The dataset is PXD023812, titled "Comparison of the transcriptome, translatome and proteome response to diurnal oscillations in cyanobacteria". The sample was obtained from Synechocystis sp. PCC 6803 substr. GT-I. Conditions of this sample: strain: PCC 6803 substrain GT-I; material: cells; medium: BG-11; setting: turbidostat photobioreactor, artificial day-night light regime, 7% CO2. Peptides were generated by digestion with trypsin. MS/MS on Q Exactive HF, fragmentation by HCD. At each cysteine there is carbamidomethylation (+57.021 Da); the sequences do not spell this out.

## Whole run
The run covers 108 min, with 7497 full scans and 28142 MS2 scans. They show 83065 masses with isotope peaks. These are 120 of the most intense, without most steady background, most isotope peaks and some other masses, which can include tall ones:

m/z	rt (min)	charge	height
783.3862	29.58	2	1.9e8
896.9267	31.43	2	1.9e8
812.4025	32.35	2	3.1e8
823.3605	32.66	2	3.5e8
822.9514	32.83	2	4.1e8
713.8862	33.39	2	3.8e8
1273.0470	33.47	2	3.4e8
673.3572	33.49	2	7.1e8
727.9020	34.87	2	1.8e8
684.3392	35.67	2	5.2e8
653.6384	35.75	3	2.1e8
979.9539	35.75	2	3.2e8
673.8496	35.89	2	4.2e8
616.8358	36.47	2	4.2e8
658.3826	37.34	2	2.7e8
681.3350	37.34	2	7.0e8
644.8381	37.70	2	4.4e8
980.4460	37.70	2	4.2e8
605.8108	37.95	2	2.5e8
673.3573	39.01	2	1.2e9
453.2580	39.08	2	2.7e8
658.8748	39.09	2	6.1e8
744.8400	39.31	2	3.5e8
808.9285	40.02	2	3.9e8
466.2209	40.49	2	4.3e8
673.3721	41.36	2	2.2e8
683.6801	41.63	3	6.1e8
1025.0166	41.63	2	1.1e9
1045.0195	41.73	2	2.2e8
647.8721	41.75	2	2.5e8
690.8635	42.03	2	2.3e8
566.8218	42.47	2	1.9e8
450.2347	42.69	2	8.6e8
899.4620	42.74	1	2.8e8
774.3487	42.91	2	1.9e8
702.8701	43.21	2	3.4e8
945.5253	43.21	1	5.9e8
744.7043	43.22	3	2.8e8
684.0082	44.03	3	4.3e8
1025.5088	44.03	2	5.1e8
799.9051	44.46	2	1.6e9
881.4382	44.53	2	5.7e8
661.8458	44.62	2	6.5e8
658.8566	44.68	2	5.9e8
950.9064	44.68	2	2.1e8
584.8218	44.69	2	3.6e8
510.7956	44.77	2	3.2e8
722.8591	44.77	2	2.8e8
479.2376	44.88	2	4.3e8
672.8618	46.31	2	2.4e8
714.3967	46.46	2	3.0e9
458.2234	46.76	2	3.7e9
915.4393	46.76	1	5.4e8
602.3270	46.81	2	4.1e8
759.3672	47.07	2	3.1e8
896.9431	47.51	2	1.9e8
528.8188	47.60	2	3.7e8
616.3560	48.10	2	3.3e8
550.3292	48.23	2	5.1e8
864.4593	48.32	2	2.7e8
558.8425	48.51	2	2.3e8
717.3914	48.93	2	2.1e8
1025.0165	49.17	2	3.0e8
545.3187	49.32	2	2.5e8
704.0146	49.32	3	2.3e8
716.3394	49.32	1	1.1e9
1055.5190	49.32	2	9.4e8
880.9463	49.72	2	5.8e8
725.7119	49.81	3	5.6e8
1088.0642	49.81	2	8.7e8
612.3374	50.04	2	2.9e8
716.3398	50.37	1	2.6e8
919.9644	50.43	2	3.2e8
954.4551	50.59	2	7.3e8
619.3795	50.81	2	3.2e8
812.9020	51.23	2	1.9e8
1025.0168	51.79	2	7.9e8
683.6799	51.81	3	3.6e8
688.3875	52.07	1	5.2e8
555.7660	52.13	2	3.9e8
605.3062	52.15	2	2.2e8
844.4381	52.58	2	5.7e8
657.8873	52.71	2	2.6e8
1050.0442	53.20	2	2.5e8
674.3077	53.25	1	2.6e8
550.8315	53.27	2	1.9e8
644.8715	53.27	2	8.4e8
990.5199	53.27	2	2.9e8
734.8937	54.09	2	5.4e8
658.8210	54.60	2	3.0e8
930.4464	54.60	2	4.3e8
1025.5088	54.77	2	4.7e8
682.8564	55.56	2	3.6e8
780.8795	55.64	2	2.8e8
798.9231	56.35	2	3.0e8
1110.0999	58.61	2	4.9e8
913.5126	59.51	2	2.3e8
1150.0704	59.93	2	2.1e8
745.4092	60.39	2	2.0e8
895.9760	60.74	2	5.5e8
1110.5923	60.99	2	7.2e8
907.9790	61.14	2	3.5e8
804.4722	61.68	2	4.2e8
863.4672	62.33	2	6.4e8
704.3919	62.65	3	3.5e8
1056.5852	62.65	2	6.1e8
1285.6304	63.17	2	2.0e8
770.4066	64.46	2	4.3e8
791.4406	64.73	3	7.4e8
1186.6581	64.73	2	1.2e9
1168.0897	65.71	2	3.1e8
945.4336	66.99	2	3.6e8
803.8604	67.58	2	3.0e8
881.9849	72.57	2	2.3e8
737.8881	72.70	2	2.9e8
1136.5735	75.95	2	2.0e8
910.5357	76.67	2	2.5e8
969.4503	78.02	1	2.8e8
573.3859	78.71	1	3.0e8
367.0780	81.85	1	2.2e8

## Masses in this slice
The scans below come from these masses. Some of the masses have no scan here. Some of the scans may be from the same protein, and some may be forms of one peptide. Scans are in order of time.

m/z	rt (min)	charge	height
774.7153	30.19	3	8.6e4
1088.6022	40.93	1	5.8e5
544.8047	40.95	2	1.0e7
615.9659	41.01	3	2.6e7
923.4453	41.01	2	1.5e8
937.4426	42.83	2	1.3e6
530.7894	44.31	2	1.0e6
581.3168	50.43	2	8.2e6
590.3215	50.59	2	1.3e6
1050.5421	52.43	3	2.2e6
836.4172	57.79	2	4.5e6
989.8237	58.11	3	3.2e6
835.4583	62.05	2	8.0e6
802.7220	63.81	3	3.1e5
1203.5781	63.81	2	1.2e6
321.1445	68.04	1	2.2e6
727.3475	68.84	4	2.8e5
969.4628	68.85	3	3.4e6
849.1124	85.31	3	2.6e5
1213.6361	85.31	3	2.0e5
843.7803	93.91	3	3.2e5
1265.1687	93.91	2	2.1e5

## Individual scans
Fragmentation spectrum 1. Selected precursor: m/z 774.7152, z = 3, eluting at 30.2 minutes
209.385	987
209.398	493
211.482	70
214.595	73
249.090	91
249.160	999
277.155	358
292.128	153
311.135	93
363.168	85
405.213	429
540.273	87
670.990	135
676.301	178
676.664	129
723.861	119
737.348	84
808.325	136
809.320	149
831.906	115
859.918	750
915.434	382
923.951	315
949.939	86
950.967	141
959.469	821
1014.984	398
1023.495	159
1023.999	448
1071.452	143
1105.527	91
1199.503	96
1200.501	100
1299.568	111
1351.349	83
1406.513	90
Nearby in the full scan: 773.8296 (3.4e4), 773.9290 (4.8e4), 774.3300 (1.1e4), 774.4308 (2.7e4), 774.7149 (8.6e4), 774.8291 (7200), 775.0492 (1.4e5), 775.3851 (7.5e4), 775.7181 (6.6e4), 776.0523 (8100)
Interpreted peaks: y13^2+ 723.861 | y16^2+ +GNT 859.918 | y17^2+ +Q 923.951 | y18^2+ +A 959.469 | y19^2+ +Q 1023.495 | b2 +LY 277.155 | b3 +Q 405.213 | y17-NH3^2+ 915.434 | y19-NH3^2+ 1014.984 | a2 249.160 | internal YQ 292.128 | internal YQA 363.168
Potential peptides:
1. LYQAQGNTAGSDRTQEKLDNL (90%)

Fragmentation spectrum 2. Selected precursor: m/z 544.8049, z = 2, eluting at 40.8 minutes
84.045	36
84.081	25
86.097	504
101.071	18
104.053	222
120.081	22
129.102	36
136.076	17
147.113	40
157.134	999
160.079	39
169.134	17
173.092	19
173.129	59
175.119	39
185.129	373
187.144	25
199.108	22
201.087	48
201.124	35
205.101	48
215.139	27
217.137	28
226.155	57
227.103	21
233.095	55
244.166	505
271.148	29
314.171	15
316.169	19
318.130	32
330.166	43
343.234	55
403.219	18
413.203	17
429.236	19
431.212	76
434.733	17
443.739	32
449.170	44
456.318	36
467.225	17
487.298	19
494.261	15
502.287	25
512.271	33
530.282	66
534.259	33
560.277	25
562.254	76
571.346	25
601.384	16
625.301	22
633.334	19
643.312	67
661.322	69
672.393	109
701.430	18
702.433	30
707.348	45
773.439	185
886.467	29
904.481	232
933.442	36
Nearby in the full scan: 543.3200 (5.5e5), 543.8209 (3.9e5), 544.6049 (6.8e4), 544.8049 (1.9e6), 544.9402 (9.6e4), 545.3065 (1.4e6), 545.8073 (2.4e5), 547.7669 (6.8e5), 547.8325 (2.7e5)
Interpreted peaks: y1 +K 147.113 | y2 +P 244.166 | y3 +V 343.234 | y4 +L 456.318 | y5 +D 571.346 | y6 +T 672.393 | y7 +T 773.439 | y8 +M 904.481 | b2 +AI 185.129 | b3 +M 316.169 | y1-H2O 129.102 | y2-H2O 226.155 | y8-H2O 886.467 | y8-H2O^2+ 443.739 | a2 157.134 | internal MT-CO 205.101 | internal MT 233.095 | internal TTD 318.130 | internal TDL 330.166 | internal TDLV 429.236 | internal TTDL 431.212 | internal MTTD 449.170 | immonium K-NH3 84.081 | immonium L/I 86.097 | immonium M 104.053
Potential peptides:
1. AIMTTDLVPK (99%)

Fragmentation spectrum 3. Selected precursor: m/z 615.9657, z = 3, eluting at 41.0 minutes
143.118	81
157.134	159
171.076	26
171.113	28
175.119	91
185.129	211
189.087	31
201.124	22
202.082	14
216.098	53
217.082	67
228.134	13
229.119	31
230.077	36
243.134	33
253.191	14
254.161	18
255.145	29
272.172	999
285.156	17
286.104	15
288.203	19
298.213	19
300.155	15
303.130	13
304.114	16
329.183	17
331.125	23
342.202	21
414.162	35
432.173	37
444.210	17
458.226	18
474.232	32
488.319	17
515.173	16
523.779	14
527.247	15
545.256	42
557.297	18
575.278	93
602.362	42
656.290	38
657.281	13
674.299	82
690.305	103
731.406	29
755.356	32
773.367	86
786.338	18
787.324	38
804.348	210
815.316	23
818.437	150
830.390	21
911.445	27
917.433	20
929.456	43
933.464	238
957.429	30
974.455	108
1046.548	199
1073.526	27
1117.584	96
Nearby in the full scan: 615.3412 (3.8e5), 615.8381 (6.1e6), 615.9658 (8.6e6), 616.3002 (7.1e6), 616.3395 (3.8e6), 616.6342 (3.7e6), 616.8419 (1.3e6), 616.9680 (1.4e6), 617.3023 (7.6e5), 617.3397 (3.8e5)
Interpreted peaks: y1 +R 175.119 | y2 +P 272.172 | y4 +SD 474.232 | y5 +T 575.278 | y6 +D 690.305 | y7 +N 804.348 | y8 +I 917.433 | y9 +G 974.455 | y10 +V 1073.526 | b2 +TD 217.082 | b3 +S 304.114 | b4 +Q 432.173 | b5 +L 545.256 | b6 +E 674.299 | b7 +V 773.367 | b9 +VG 929.456 | y2-H2O 254.161 | y2-NH3 255.145 | y7-H2O 786.338 | y7-NH3 787.324 | y9-NH3 957.429 | b3-H2O 286.104 | b4-H2O 414.162 | b5-H2O 527.247 | b6-H2O 656.290 | b7-H2O 755.356 | b9-H2O 911.445 | a2 189.087 | internal GI-CO 143.118 | internal GI 171.113 | internal EV-CO 201.124 | internal ND-CO 202.082 | internal SQ 216.098 | internal IN 228.134 | internal EV 229.119 | internal ND 230.077 | internal LE 243.134 | internal GIN 285.156 | internal SQL 329.183 | internal DSQ 331.125 | internal LEV 342.202 | internal DSQL 444.210 | internal SQLE 458.226
Potential peptides:
1. TDSQLEVVGINDTSDPR (99%)
Further peaks fit a co-eluting peptide: IALDSENSLIR [z=2] - b2 185.129 | y2 288.203 | b3 298.213 | y4 488.319 | y5 602.362 | y6 731.406 | y7 818.437 | b8 830.390 | y8 933.464 | y9 1046.548 | y10 1117.584

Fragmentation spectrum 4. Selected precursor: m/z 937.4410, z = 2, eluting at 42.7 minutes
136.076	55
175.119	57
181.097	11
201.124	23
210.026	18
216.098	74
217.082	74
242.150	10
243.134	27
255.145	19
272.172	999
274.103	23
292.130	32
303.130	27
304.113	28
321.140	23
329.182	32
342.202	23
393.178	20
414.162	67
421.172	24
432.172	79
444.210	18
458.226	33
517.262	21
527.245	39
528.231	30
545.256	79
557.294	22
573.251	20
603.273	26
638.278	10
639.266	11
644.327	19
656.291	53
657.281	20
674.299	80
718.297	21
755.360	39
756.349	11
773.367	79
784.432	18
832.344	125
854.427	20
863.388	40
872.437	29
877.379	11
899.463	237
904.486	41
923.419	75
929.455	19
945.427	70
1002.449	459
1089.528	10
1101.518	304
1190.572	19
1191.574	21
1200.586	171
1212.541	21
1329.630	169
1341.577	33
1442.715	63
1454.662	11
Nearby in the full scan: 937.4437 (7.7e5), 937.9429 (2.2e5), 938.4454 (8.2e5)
Relative to scan 3, the neutral mass is about 27.99 Da heavier. Recurring here: scan 3's b3, b4, b5, b6, b7, b9, y1 and y2. Shifted by that mass: that scan's y5 to 603.273, y6 to 718.297, y7 to 832.344, y8 to 945.427, y9 to 1002.449.
Interpreted peaks: y1 +R 175.119 | y2 +P 272.172 | y5 +TS[Formyl]D 603.273 | y6 +D 718.297 | y7 +N 832.344 | y8 +I 945.427 | y9 +G 1002.449 | y10 +V 1101.518 | y11 +V 1200.586 | y12 +E 1329.630 | y13 +L 1442.715 | b2 +TD 217.082 | b3 +S 304.113 | b4 +Q 432.172 | b5 +L 545.256 | b6 +E 674.299 | b7 +V 773.367 | b8 +V 872.437 | b9 +G 929.455 | y2-NH3 255.145 | b4-H2O 414.162 | b5-H2O 527.245 | b5-NH3 528.231 | b6-H2O 656.291 | b7-H2O 755.360 | b8-H2O 854.427 | a5 517.262 | internal SQ 216.098 | internal QL 242.150 | internal LE 243.134 | internal SQL 329.182 | internal LEV 342.202 | internal DSQL 444.210 | internal SQLE 458.226
Potential peptides:
1. TDSQLEVVGINDTS[Formyl]DPR (55%)
2. TDSQLEVVGINDT[Formyl]SDPR (35%)

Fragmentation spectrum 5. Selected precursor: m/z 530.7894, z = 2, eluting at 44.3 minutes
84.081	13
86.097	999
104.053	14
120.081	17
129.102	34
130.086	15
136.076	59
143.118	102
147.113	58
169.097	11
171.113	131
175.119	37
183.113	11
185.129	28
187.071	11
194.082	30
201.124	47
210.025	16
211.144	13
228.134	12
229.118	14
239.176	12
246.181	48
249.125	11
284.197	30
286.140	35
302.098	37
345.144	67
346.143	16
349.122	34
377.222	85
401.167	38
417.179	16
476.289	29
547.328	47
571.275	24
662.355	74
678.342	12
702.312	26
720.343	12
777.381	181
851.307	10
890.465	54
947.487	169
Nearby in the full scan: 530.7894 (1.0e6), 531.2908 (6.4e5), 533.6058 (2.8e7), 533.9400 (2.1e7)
Interpreted peaks: y1 +K 147.113 | y2 +V 246.181 | y3 +M 377.222 | y4 +V 476.289 | y5 +A 547.328 | y6 +D 662.355 | y7 +D 777.381 | y8 +L 890.465 | y9 +G 947.487 | b2 +LG 171.113 | b3 +L 284.197 | y1-H2O 129.102 | y1-NH3 130.086 | a2 143.118 | internal DA 187.071 | internal LD-CO 201.124 | internal LD 229.118 | internal GLD 286.140 | internal DDA 302.098 | internal GLDD 401.167 | internal DAVM 417.179 | immonium K-NH3 84.081 | immonium L/I 86.097 | immonium M 104.053
Potential peptides:
1. LGLDDAVMVK (99%)

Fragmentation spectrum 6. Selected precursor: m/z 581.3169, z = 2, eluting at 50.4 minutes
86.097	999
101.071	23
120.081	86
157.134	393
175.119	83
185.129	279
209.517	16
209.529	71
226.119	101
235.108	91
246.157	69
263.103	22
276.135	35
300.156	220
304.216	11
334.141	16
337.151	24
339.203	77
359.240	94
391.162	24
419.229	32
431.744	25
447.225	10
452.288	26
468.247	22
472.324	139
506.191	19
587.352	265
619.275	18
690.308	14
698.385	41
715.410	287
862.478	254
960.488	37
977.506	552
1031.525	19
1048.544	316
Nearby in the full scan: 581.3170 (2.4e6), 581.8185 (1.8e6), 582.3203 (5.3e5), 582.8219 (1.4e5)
Interpreted peaks: y1 +R 175.119 | y2 +A 246.157 | y3 +L 359.240 | y4 +I 472.324 | y5 +D 587.352 | y6 +Q 715.410 | y7 +F 862.478 | y7^2+ 431.744 | y8 +D 977.506 | y9 +A 1048.544 | b2 +IA 185.129 | b3 +D 300.156 | b4 +F 447.225 | b6 +QD 690.308 | y6-NH3 698.385 | y8-NH3 960.488 | y9-NH3 1031.525 | a2 157.134 | a4 419.229 | internal DF-CO 235.108 | internal DF 263.103 | internal FQ 276.135 | internal ADF 334.141 | internal DFQ 391.162 | internal DFQD 506.191 | immonium L/I 86.097 | immonium Q 101.071 | immonium F 120.081
Potential peptides:
1. IADFQDILAR (99%)

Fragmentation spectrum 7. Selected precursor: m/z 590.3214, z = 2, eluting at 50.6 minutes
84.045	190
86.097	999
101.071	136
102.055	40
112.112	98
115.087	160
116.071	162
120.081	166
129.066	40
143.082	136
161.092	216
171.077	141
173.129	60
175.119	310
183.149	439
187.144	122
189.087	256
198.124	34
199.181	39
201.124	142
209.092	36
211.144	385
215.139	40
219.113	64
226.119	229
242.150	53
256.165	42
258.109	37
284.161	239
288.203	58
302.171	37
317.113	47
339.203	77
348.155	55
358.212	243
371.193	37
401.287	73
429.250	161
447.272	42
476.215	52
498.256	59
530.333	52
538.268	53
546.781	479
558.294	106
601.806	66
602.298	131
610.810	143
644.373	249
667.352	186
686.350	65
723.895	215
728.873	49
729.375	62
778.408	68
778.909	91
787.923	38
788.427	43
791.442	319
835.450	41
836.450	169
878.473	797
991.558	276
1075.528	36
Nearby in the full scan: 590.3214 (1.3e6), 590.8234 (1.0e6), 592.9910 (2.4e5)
Interpreted peaks: y1 +R 175.119 | y2 +L 288.203 | y3 +L 401.287 | y4 +E 530.333 | y5 +N 644.373 | y6 +F 791.442 | y7 +S 878.473 | y8 +L 991.558 | b2 +ST 189.087 | b3 +L 302.171 | b2-H2O 171.077 | b3-H2O 284.161 | b4-H2O 371.193 | a2 161.092 | internal LS-CO 173.129 | internal TL-CO 187.144 | internal LS 201.124 | internal TL 215.139 | immonium E-H2O 84.045 | immonium L/I 86.097 | immonium E 102.055 | immonium F 120.081
Potential peptides:
1. STLSFNELLR (99%)

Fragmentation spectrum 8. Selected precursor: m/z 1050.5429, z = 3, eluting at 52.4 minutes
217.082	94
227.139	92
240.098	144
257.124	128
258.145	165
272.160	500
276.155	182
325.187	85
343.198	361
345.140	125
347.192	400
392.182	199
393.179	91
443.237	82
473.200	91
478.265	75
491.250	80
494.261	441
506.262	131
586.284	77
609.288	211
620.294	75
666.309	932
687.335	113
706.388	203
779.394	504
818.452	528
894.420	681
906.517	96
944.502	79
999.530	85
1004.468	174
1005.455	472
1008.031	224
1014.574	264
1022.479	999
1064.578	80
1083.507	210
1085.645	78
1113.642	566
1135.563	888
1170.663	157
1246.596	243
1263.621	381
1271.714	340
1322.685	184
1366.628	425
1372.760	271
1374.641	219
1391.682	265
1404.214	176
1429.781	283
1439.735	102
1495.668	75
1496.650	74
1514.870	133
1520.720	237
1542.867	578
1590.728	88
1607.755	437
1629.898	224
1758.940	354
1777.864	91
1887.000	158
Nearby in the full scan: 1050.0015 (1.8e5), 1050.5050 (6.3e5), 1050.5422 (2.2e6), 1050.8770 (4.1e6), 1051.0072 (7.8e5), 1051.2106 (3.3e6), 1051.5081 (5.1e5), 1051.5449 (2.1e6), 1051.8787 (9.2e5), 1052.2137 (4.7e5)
Interpreted peaks: y2 +EK 276.155 | y3 +A 347.192 | y4 +F 494.261 | y5 +D 609.288 | y6 +G 666.309 | y7 +L 779.394 | y8 +D 894.420 | y9 +Q 1022.479 | y10 +I 1135.563 | y11 +Q 1263.621 | y12 +Q 1391.682 | y13 +E 1520.720 | y14 +S 1607.755 | y16 +GL 1777.864 | y25^2+ 1322.685 | y26^2+ +Y 1404.214 | y27^2+ +A 1439.735 | b3 +SAI 272.160 | b4 +A 343.198 | b5 +Y 506.262 | b8 +GVR 818.452 | b10 +PV 1014.574 | b11 +V 1113.642 | b12 +G 1170.663 | b13 +T 1271.714 | b14 +T 1372.760 | b15 +G 1429.781 | b16 +L 1542.867 | b17 +S 1629.898 | b18 +E 1758.940 | b19 +Q 1887.000 | b20^2+ +Q 1008.031 | b21^2+ +I 1064.578 | y2-H2O 258.145 | y9-H2O 1004.468 | y9-NH3 1005.455 | y11-NH3 1246.596 | y12-NH3 1374.641 | y12-H2O^2+ 687.335 | y14-NH3 1590.728 | b4-H2O 325.187 | b15-H2O^2+ 706.388 | a5 478.265 | a11 1085.645 | a16 1514.870 | internal SE 217.082 | internal QQ 257.124 | internal SEQ 345.140 | internal SEQQ 473.200
Potential peptides:
1. SAIAYGVRPVVGTTGLSEQQIQDLGDFAEK (99%)
Further peaks fit a co-eluting peptide: IDYIVEPGEPGSGFQFESK [z=2] - b3 392.182 | y10 1083.507 | y13 1366.628 | y14 1495.668

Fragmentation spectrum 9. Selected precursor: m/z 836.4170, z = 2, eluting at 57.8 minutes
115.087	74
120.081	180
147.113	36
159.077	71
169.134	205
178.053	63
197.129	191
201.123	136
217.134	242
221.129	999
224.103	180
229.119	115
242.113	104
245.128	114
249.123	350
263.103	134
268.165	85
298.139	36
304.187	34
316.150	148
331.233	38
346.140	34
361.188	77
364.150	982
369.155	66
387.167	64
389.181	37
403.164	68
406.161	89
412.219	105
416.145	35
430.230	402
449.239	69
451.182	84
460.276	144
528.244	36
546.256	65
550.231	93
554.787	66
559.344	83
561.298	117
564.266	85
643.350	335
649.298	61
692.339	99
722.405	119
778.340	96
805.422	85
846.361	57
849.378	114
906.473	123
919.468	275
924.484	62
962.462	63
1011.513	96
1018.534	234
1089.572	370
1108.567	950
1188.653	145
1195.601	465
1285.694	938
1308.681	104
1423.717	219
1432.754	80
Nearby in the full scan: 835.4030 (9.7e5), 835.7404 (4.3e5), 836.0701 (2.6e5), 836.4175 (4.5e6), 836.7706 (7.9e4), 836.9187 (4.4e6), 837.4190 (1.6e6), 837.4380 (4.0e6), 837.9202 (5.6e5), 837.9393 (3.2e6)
Interpreted peaks: none made
Potential peptides: no confident match

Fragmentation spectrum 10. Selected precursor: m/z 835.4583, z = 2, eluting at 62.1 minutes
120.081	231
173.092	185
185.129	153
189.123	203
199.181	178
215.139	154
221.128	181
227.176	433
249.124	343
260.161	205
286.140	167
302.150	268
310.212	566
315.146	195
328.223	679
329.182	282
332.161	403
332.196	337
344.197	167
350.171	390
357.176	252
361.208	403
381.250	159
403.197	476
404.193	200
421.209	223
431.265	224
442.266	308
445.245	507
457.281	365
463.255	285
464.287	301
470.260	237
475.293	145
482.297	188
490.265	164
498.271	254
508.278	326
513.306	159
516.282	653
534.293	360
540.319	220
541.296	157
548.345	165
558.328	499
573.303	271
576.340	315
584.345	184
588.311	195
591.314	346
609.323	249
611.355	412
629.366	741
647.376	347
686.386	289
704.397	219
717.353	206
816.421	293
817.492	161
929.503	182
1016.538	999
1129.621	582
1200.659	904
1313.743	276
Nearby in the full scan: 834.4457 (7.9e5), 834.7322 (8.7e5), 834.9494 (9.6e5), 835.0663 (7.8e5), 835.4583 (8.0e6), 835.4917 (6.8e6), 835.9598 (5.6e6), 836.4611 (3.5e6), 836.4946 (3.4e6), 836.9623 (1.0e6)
Interpreted peaks: y5 588.311 | y6 +E 717.353 | y7 +V 816.421 | y8 +L 929.503 | y9 +S 1016.538 | y10 +I 1129.621 | y11 +A 1200.659 | y12 +I 1313.743 | b4 357.176 | b5 +I 470.260 | b6 +A 541.296 | a4 329.182 | a5 442.266 | a6 513.306 | internal N[Deamidated]GL 286.140
Potential peptides:
1. AN[Deamidated]GLIAISLVEGDQLR (98%)

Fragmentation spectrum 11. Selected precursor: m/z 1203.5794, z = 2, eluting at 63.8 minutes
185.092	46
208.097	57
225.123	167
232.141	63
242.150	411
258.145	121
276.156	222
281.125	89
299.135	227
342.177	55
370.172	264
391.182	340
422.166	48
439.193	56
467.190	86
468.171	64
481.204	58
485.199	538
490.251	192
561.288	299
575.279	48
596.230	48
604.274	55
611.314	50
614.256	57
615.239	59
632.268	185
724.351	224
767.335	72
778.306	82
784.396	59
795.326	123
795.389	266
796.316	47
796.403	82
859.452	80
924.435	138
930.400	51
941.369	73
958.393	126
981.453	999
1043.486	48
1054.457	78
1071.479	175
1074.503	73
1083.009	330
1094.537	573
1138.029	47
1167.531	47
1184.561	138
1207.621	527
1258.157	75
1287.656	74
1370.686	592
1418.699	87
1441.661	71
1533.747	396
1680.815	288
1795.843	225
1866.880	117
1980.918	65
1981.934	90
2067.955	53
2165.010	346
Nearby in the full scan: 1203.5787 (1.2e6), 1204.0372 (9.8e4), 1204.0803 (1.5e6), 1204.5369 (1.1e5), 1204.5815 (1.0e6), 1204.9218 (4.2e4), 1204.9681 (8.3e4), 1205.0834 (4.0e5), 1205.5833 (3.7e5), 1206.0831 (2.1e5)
Interpreted peaks: y2 +EK 276.156 | y3 +D 391.182 | y4 +V 490.251 | y5 +A 561.288 | y6 +Y 724.351 | y7 +A 795.389 | y8 +E 924.435 | y9 +G 981.453 | y10 +L 1094.537 | y11 +L 1207.621 | y12 +Y 1370.686 | y13 +Y 1533.747 | y14 +F 1680.815 | y15 +D 1795.843 | y16 +A 1866.880 | y17 +N 1980.918 | y18 +S 2067.955 | y19 +P 2165.010 | y19^2+ 1083.009 | b2 +LQ 242.150 | b6 611.314 | y2-H2O 258.145 | y19-NH3^2+ 1074.503 | y20-H2O^2+ 1138.029 | b2-NH3 225.123 | internal PS 185.092 | internal PSN-H2O 281.125 | internal PSN 299.135 | internal PSNA 370.172 | internal PSNAD 485.199 | internal PSNADF 632.268 | y17 M+1 1981.934
Potential peptides:
1. LQPSNADFYYLLGEAYAVDEK (99%)

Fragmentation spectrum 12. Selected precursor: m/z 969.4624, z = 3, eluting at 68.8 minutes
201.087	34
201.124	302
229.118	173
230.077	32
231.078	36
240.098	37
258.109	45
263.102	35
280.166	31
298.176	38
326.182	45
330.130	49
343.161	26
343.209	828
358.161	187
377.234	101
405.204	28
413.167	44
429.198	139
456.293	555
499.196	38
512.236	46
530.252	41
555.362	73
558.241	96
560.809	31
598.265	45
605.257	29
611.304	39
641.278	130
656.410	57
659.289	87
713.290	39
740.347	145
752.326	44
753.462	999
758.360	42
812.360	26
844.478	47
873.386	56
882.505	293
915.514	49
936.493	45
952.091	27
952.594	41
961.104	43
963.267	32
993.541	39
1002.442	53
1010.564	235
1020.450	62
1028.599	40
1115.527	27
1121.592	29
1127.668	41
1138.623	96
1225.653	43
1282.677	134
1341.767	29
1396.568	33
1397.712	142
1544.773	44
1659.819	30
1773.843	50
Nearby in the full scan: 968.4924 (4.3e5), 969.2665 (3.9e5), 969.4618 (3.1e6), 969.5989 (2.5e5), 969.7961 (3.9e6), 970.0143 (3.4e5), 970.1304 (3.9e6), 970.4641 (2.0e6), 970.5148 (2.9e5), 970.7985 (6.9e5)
Interpreted peaks: y3 +PAR 343.209 | y4 +L 456.293 | y5 +V 555.362 | y6 +T 656.410 | y7 +P 753.462 | y7^2+ 377.234 | y8 +E 882.505 | y9 +Q 1010.564 | y10 +Q 1138.623 | y11 +S 1225.653 | y12 +G 1282.677 | y13 +D 1397.712 | y14 +F 1544.773 | y16 +DN 1773.843 | b2 +DI 229.118 | b3 +E 358.161 | b4 +A 429.198 | b5 +E 558.241 | b6 +T 659.289 | b7 +V 758.360 | b8 +D 873.386 | b9 +F 1020.450 | y3-NH3 326.182 | y9-NH3 993.541 | y10-NH3 1121.592 | y10-H2O^2+ 560.809 | b6-H2O 641.278 | b7-H2O 740.347 | b9-H2O 1002.442 | b10-H2O 1115.527 | a2 201.124 | internal EA 201.087 | internal DN 230.077 | internal QE-H2O 240.098 | internal QE 258.109 | internal DF 263.102 | internal PTV-H2O 280.166 | internal PTV 298.176 | internal EAE 330.130 | internal IDN 343.161
Potential peptides:
1. DIEAETVDFIDNFDGSQQEPTVLPAR (99%)

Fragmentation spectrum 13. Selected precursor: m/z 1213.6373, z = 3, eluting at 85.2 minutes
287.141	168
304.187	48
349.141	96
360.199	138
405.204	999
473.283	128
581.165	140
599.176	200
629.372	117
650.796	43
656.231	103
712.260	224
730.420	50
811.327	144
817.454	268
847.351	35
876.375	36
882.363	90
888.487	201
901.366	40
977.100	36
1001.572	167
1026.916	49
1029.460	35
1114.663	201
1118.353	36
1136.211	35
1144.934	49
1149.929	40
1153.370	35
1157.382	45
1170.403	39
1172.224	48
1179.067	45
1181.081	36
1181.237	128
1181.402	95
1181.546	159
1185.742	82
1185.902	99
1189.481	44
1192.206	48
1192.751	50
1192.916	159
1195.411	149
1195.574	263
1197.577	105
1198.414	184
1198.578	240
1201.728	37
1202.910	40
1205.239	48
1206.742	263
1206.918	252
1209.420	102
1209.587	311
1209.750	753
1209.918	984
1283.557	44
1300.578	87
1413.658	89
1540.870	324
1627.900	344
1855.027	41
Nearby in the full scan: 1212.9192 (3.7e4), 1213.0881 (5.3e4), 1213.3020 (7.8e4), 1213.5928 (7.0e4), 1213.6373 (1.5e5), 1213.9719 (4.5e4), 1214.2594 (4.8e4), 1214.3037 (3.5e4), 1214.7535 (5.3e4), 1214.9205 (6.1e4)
Interpreted peaks: y3 +GQR 360.199 | y4 +I 473.283 | y6 +GV 629.372 | y7 +T 730.420 | y8 +S 817.454 | y9 +A 888.487 | y10 +L 1001.572 | y11 +L 1114.663 | y15 1540.870 | y16 +S 1627.900 | y18 +NI 1855.027 | b8 901.366 | b12 1300.578 | b13 +L 1413.658 | b6-NH3 656.231 | b12-NH3 1283.557
Potential peptides:
1. QGWDDAVESAQLLAQGLNISPESILLASTGVIGQR at M+2 (90%)

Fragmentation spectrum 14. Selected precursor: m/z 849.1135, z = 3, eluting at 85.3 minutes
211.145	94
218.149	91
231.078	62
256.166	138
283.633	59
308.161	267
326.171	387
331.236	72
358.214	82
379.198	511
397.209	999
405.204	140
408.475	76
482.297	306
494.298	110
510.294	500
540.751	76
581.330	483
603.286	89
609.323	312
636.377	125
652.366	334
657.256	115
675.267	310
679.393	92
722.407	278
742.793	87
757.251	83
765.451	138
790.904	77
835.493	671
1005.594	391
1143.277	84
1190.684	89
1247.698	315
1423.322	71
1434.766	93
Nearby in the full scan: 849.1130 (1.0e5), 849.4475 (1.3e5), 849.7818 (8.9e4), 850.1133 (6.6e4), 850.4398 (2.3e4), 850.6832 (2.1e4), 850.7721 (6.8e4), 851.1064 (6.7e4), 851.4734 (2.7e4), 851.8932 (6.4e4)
Interpreted peaks: y2 +AK 218.149 | y3 +L 331.236 | y4 +Y 494.298 | y5 +D 609.323 | y6 +L 722.407 | y7 +L 835.493 | y9 +GI 1005.594 | y11 +GQ 1190.684 | y12 +G 1247.698 | y15^2+ +M[Oxidation]GE 790.904 | b3 +[Gln->pyro-Glu]-QLT 326.171 | b4 +A 397.209 | b5 +I 510.294 | b6 +A 581.330 | b7 +A 652.366 | b8 +L 765.451 | b3-H2O 308.161 | b4-H2O 379.198 | a5 482.297 | internal AIA 256.166
Potential peptides:
1. [Gln->pyro-Glu]-QLTAIAALAEM[Oxidation]GEGGQGILLDYLAK (99%)

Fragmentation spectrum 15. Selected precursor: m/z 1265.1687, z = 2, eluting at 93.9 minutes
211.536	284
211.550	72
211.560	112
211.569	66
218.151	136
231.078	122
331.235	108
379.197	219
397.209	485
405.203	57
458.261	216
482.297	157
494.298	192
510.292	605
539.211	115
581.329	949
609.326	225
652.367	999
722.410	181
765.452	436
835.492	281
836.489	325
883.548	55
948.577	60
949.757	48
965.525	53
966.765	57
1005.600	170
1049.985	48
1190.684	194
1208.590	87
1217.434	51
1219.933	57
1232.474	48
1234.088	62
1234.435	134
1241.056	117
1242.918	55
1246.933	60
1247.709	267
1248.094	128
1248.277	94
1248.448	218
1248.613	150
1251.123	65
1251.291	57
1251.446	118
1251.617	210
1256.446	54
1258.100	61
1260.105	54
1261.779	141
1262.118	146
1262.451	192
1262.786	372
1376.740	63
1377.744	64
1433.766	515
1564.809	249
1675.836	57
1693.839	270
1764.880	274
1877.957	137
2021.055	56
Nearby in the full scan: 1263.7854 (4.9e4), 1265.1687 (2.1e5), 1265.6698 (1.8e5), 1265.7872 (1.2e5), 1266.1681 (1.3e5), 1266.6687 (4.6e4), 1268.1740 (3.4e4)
Compared with scan 14, this peptide measures about 16.00 Da lighter. Recurring here: scan 14's y3, y4, y5, y6, y7, y9, y11 and y12.
Interpreted peaks: y2 +AK 218.151 | y3 +L 331.235 | y4 +Y 494.298 | y5 +D 609.326 | y6 +L 722.410 | y7 +L 835.492 | y8 +I 948.577 | y9 +G 1005.600 | y11 +GQ 1190.684 | y12 +G 1247.709 | y13 +E 1376.740 | y14 +G 1433.766 | y15 +M 1564.809 | y16 +E 1693.839 | y17 +A 1764.880 | y18 +L 1877.957 | b4 397.209 | b5 +I 510.292 | b6 +A 581.329 | b7 +A 652.367 | b8 +L 765.452 | b9 +A 836.489 | b10 +E 965.525 | y16-H2O 1675.836 | b4-H2O 379.197 | a5 482.297 | y13 M+1 1377.744
Potential peptides:
1. [Gln->pyro-Glu]-QLTAIAALAEMGEGGQGILLDYLAK (99%)

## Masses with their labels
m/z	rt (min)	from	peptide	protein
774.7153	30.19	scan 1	LYQAQGNTAGSDRTQEKLDNL	Slr2048 protein (P73091)
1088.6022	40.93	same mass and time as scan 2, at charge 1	AIMTTDLVPK	argJ
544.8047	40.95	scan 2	AIMTTDLVPK	argJ
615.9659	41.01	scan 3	TDSQLEVVGINDTSDPR	gap2
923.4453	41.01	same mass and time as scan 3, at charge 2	TDSQLEVVGINDTSDPR	gap2
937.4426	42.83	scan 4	TDSQLEVVGINDTS[Formyl]DPR (site uncertain)	gap2
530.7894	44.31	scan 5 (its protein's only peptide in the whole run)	LGLDDAVMVK	nadC (rests on one peptide)
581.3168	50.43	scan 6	IADFQDILAR	gyrA
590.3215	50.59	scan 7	STLSFNELLR	Sll0318 protein (Q57473)
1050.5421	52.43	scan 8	SAIAYGVRPVVGTTGLSEQQIQDLGDFAEK	dapB
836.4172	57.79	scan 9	unknown	-
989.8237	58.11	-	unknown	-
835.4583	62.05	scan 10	AN[Deamidated]GLIAISLVEGDQLR	gyrA
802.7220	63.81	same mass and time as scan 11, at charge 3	LQPSNADFYYLLGEAYAVDEK	Slr2048 protein (P73091)
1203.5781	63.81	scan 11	LQPSNADFYYLLGEAYAVDEK	Slr2048 protein (P73091)
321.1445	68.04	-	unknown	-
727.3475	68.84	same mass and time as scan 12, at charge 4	DIEAETVDFIDNFDGSQQEPTVLPAR	gyrA
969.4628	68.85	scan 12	DIEAETVDFIDNFDGSQQEPTVLPAR	gyrA
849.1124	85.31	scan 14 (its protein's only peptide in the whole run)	[Gln->pyro-Glu]-QLTAIAALAEM[Oxidation]GEGGQGILLDYLAK	sll0558 (rests on one peptide)
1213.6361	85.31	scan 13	QGWDDAVESAQLLAQGLNISPESILLASTGVIGQR at M+2	argJ
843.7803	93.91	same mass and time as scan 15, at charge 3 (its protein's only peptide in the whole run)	[Gln->pyro-Glu]-QLTAIAALAEMGEGGQGILLDYLAK	sll0558 (rests on one peptide)
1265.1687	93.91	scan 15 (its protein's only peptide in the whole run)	[Gln->pyro-Glu]-QLTAIAALAEMGEGGQGILLDYLAK	sll0558 (rests on one peptide)

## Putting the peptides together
- Scans 1 and 11: 2 peptides of Slr2048 protein (slr2048, P73091). These scans cover residues 344-364 and 378-398 of its 398 residues.
- Scans 2 and 13: 2 peptides of Arginine biosynthesis bifunctional protein ArgJ (argJ, P74122). These scans cover residues 89-123 and 151-160 of its 413 residues.
- Scans 6, 10 and 12: 3 peptides of DNA gyrase subunit A (gyrA, Q55738). These scans cover residues 138-163, 455-464 and 638-653 of its 860 residues.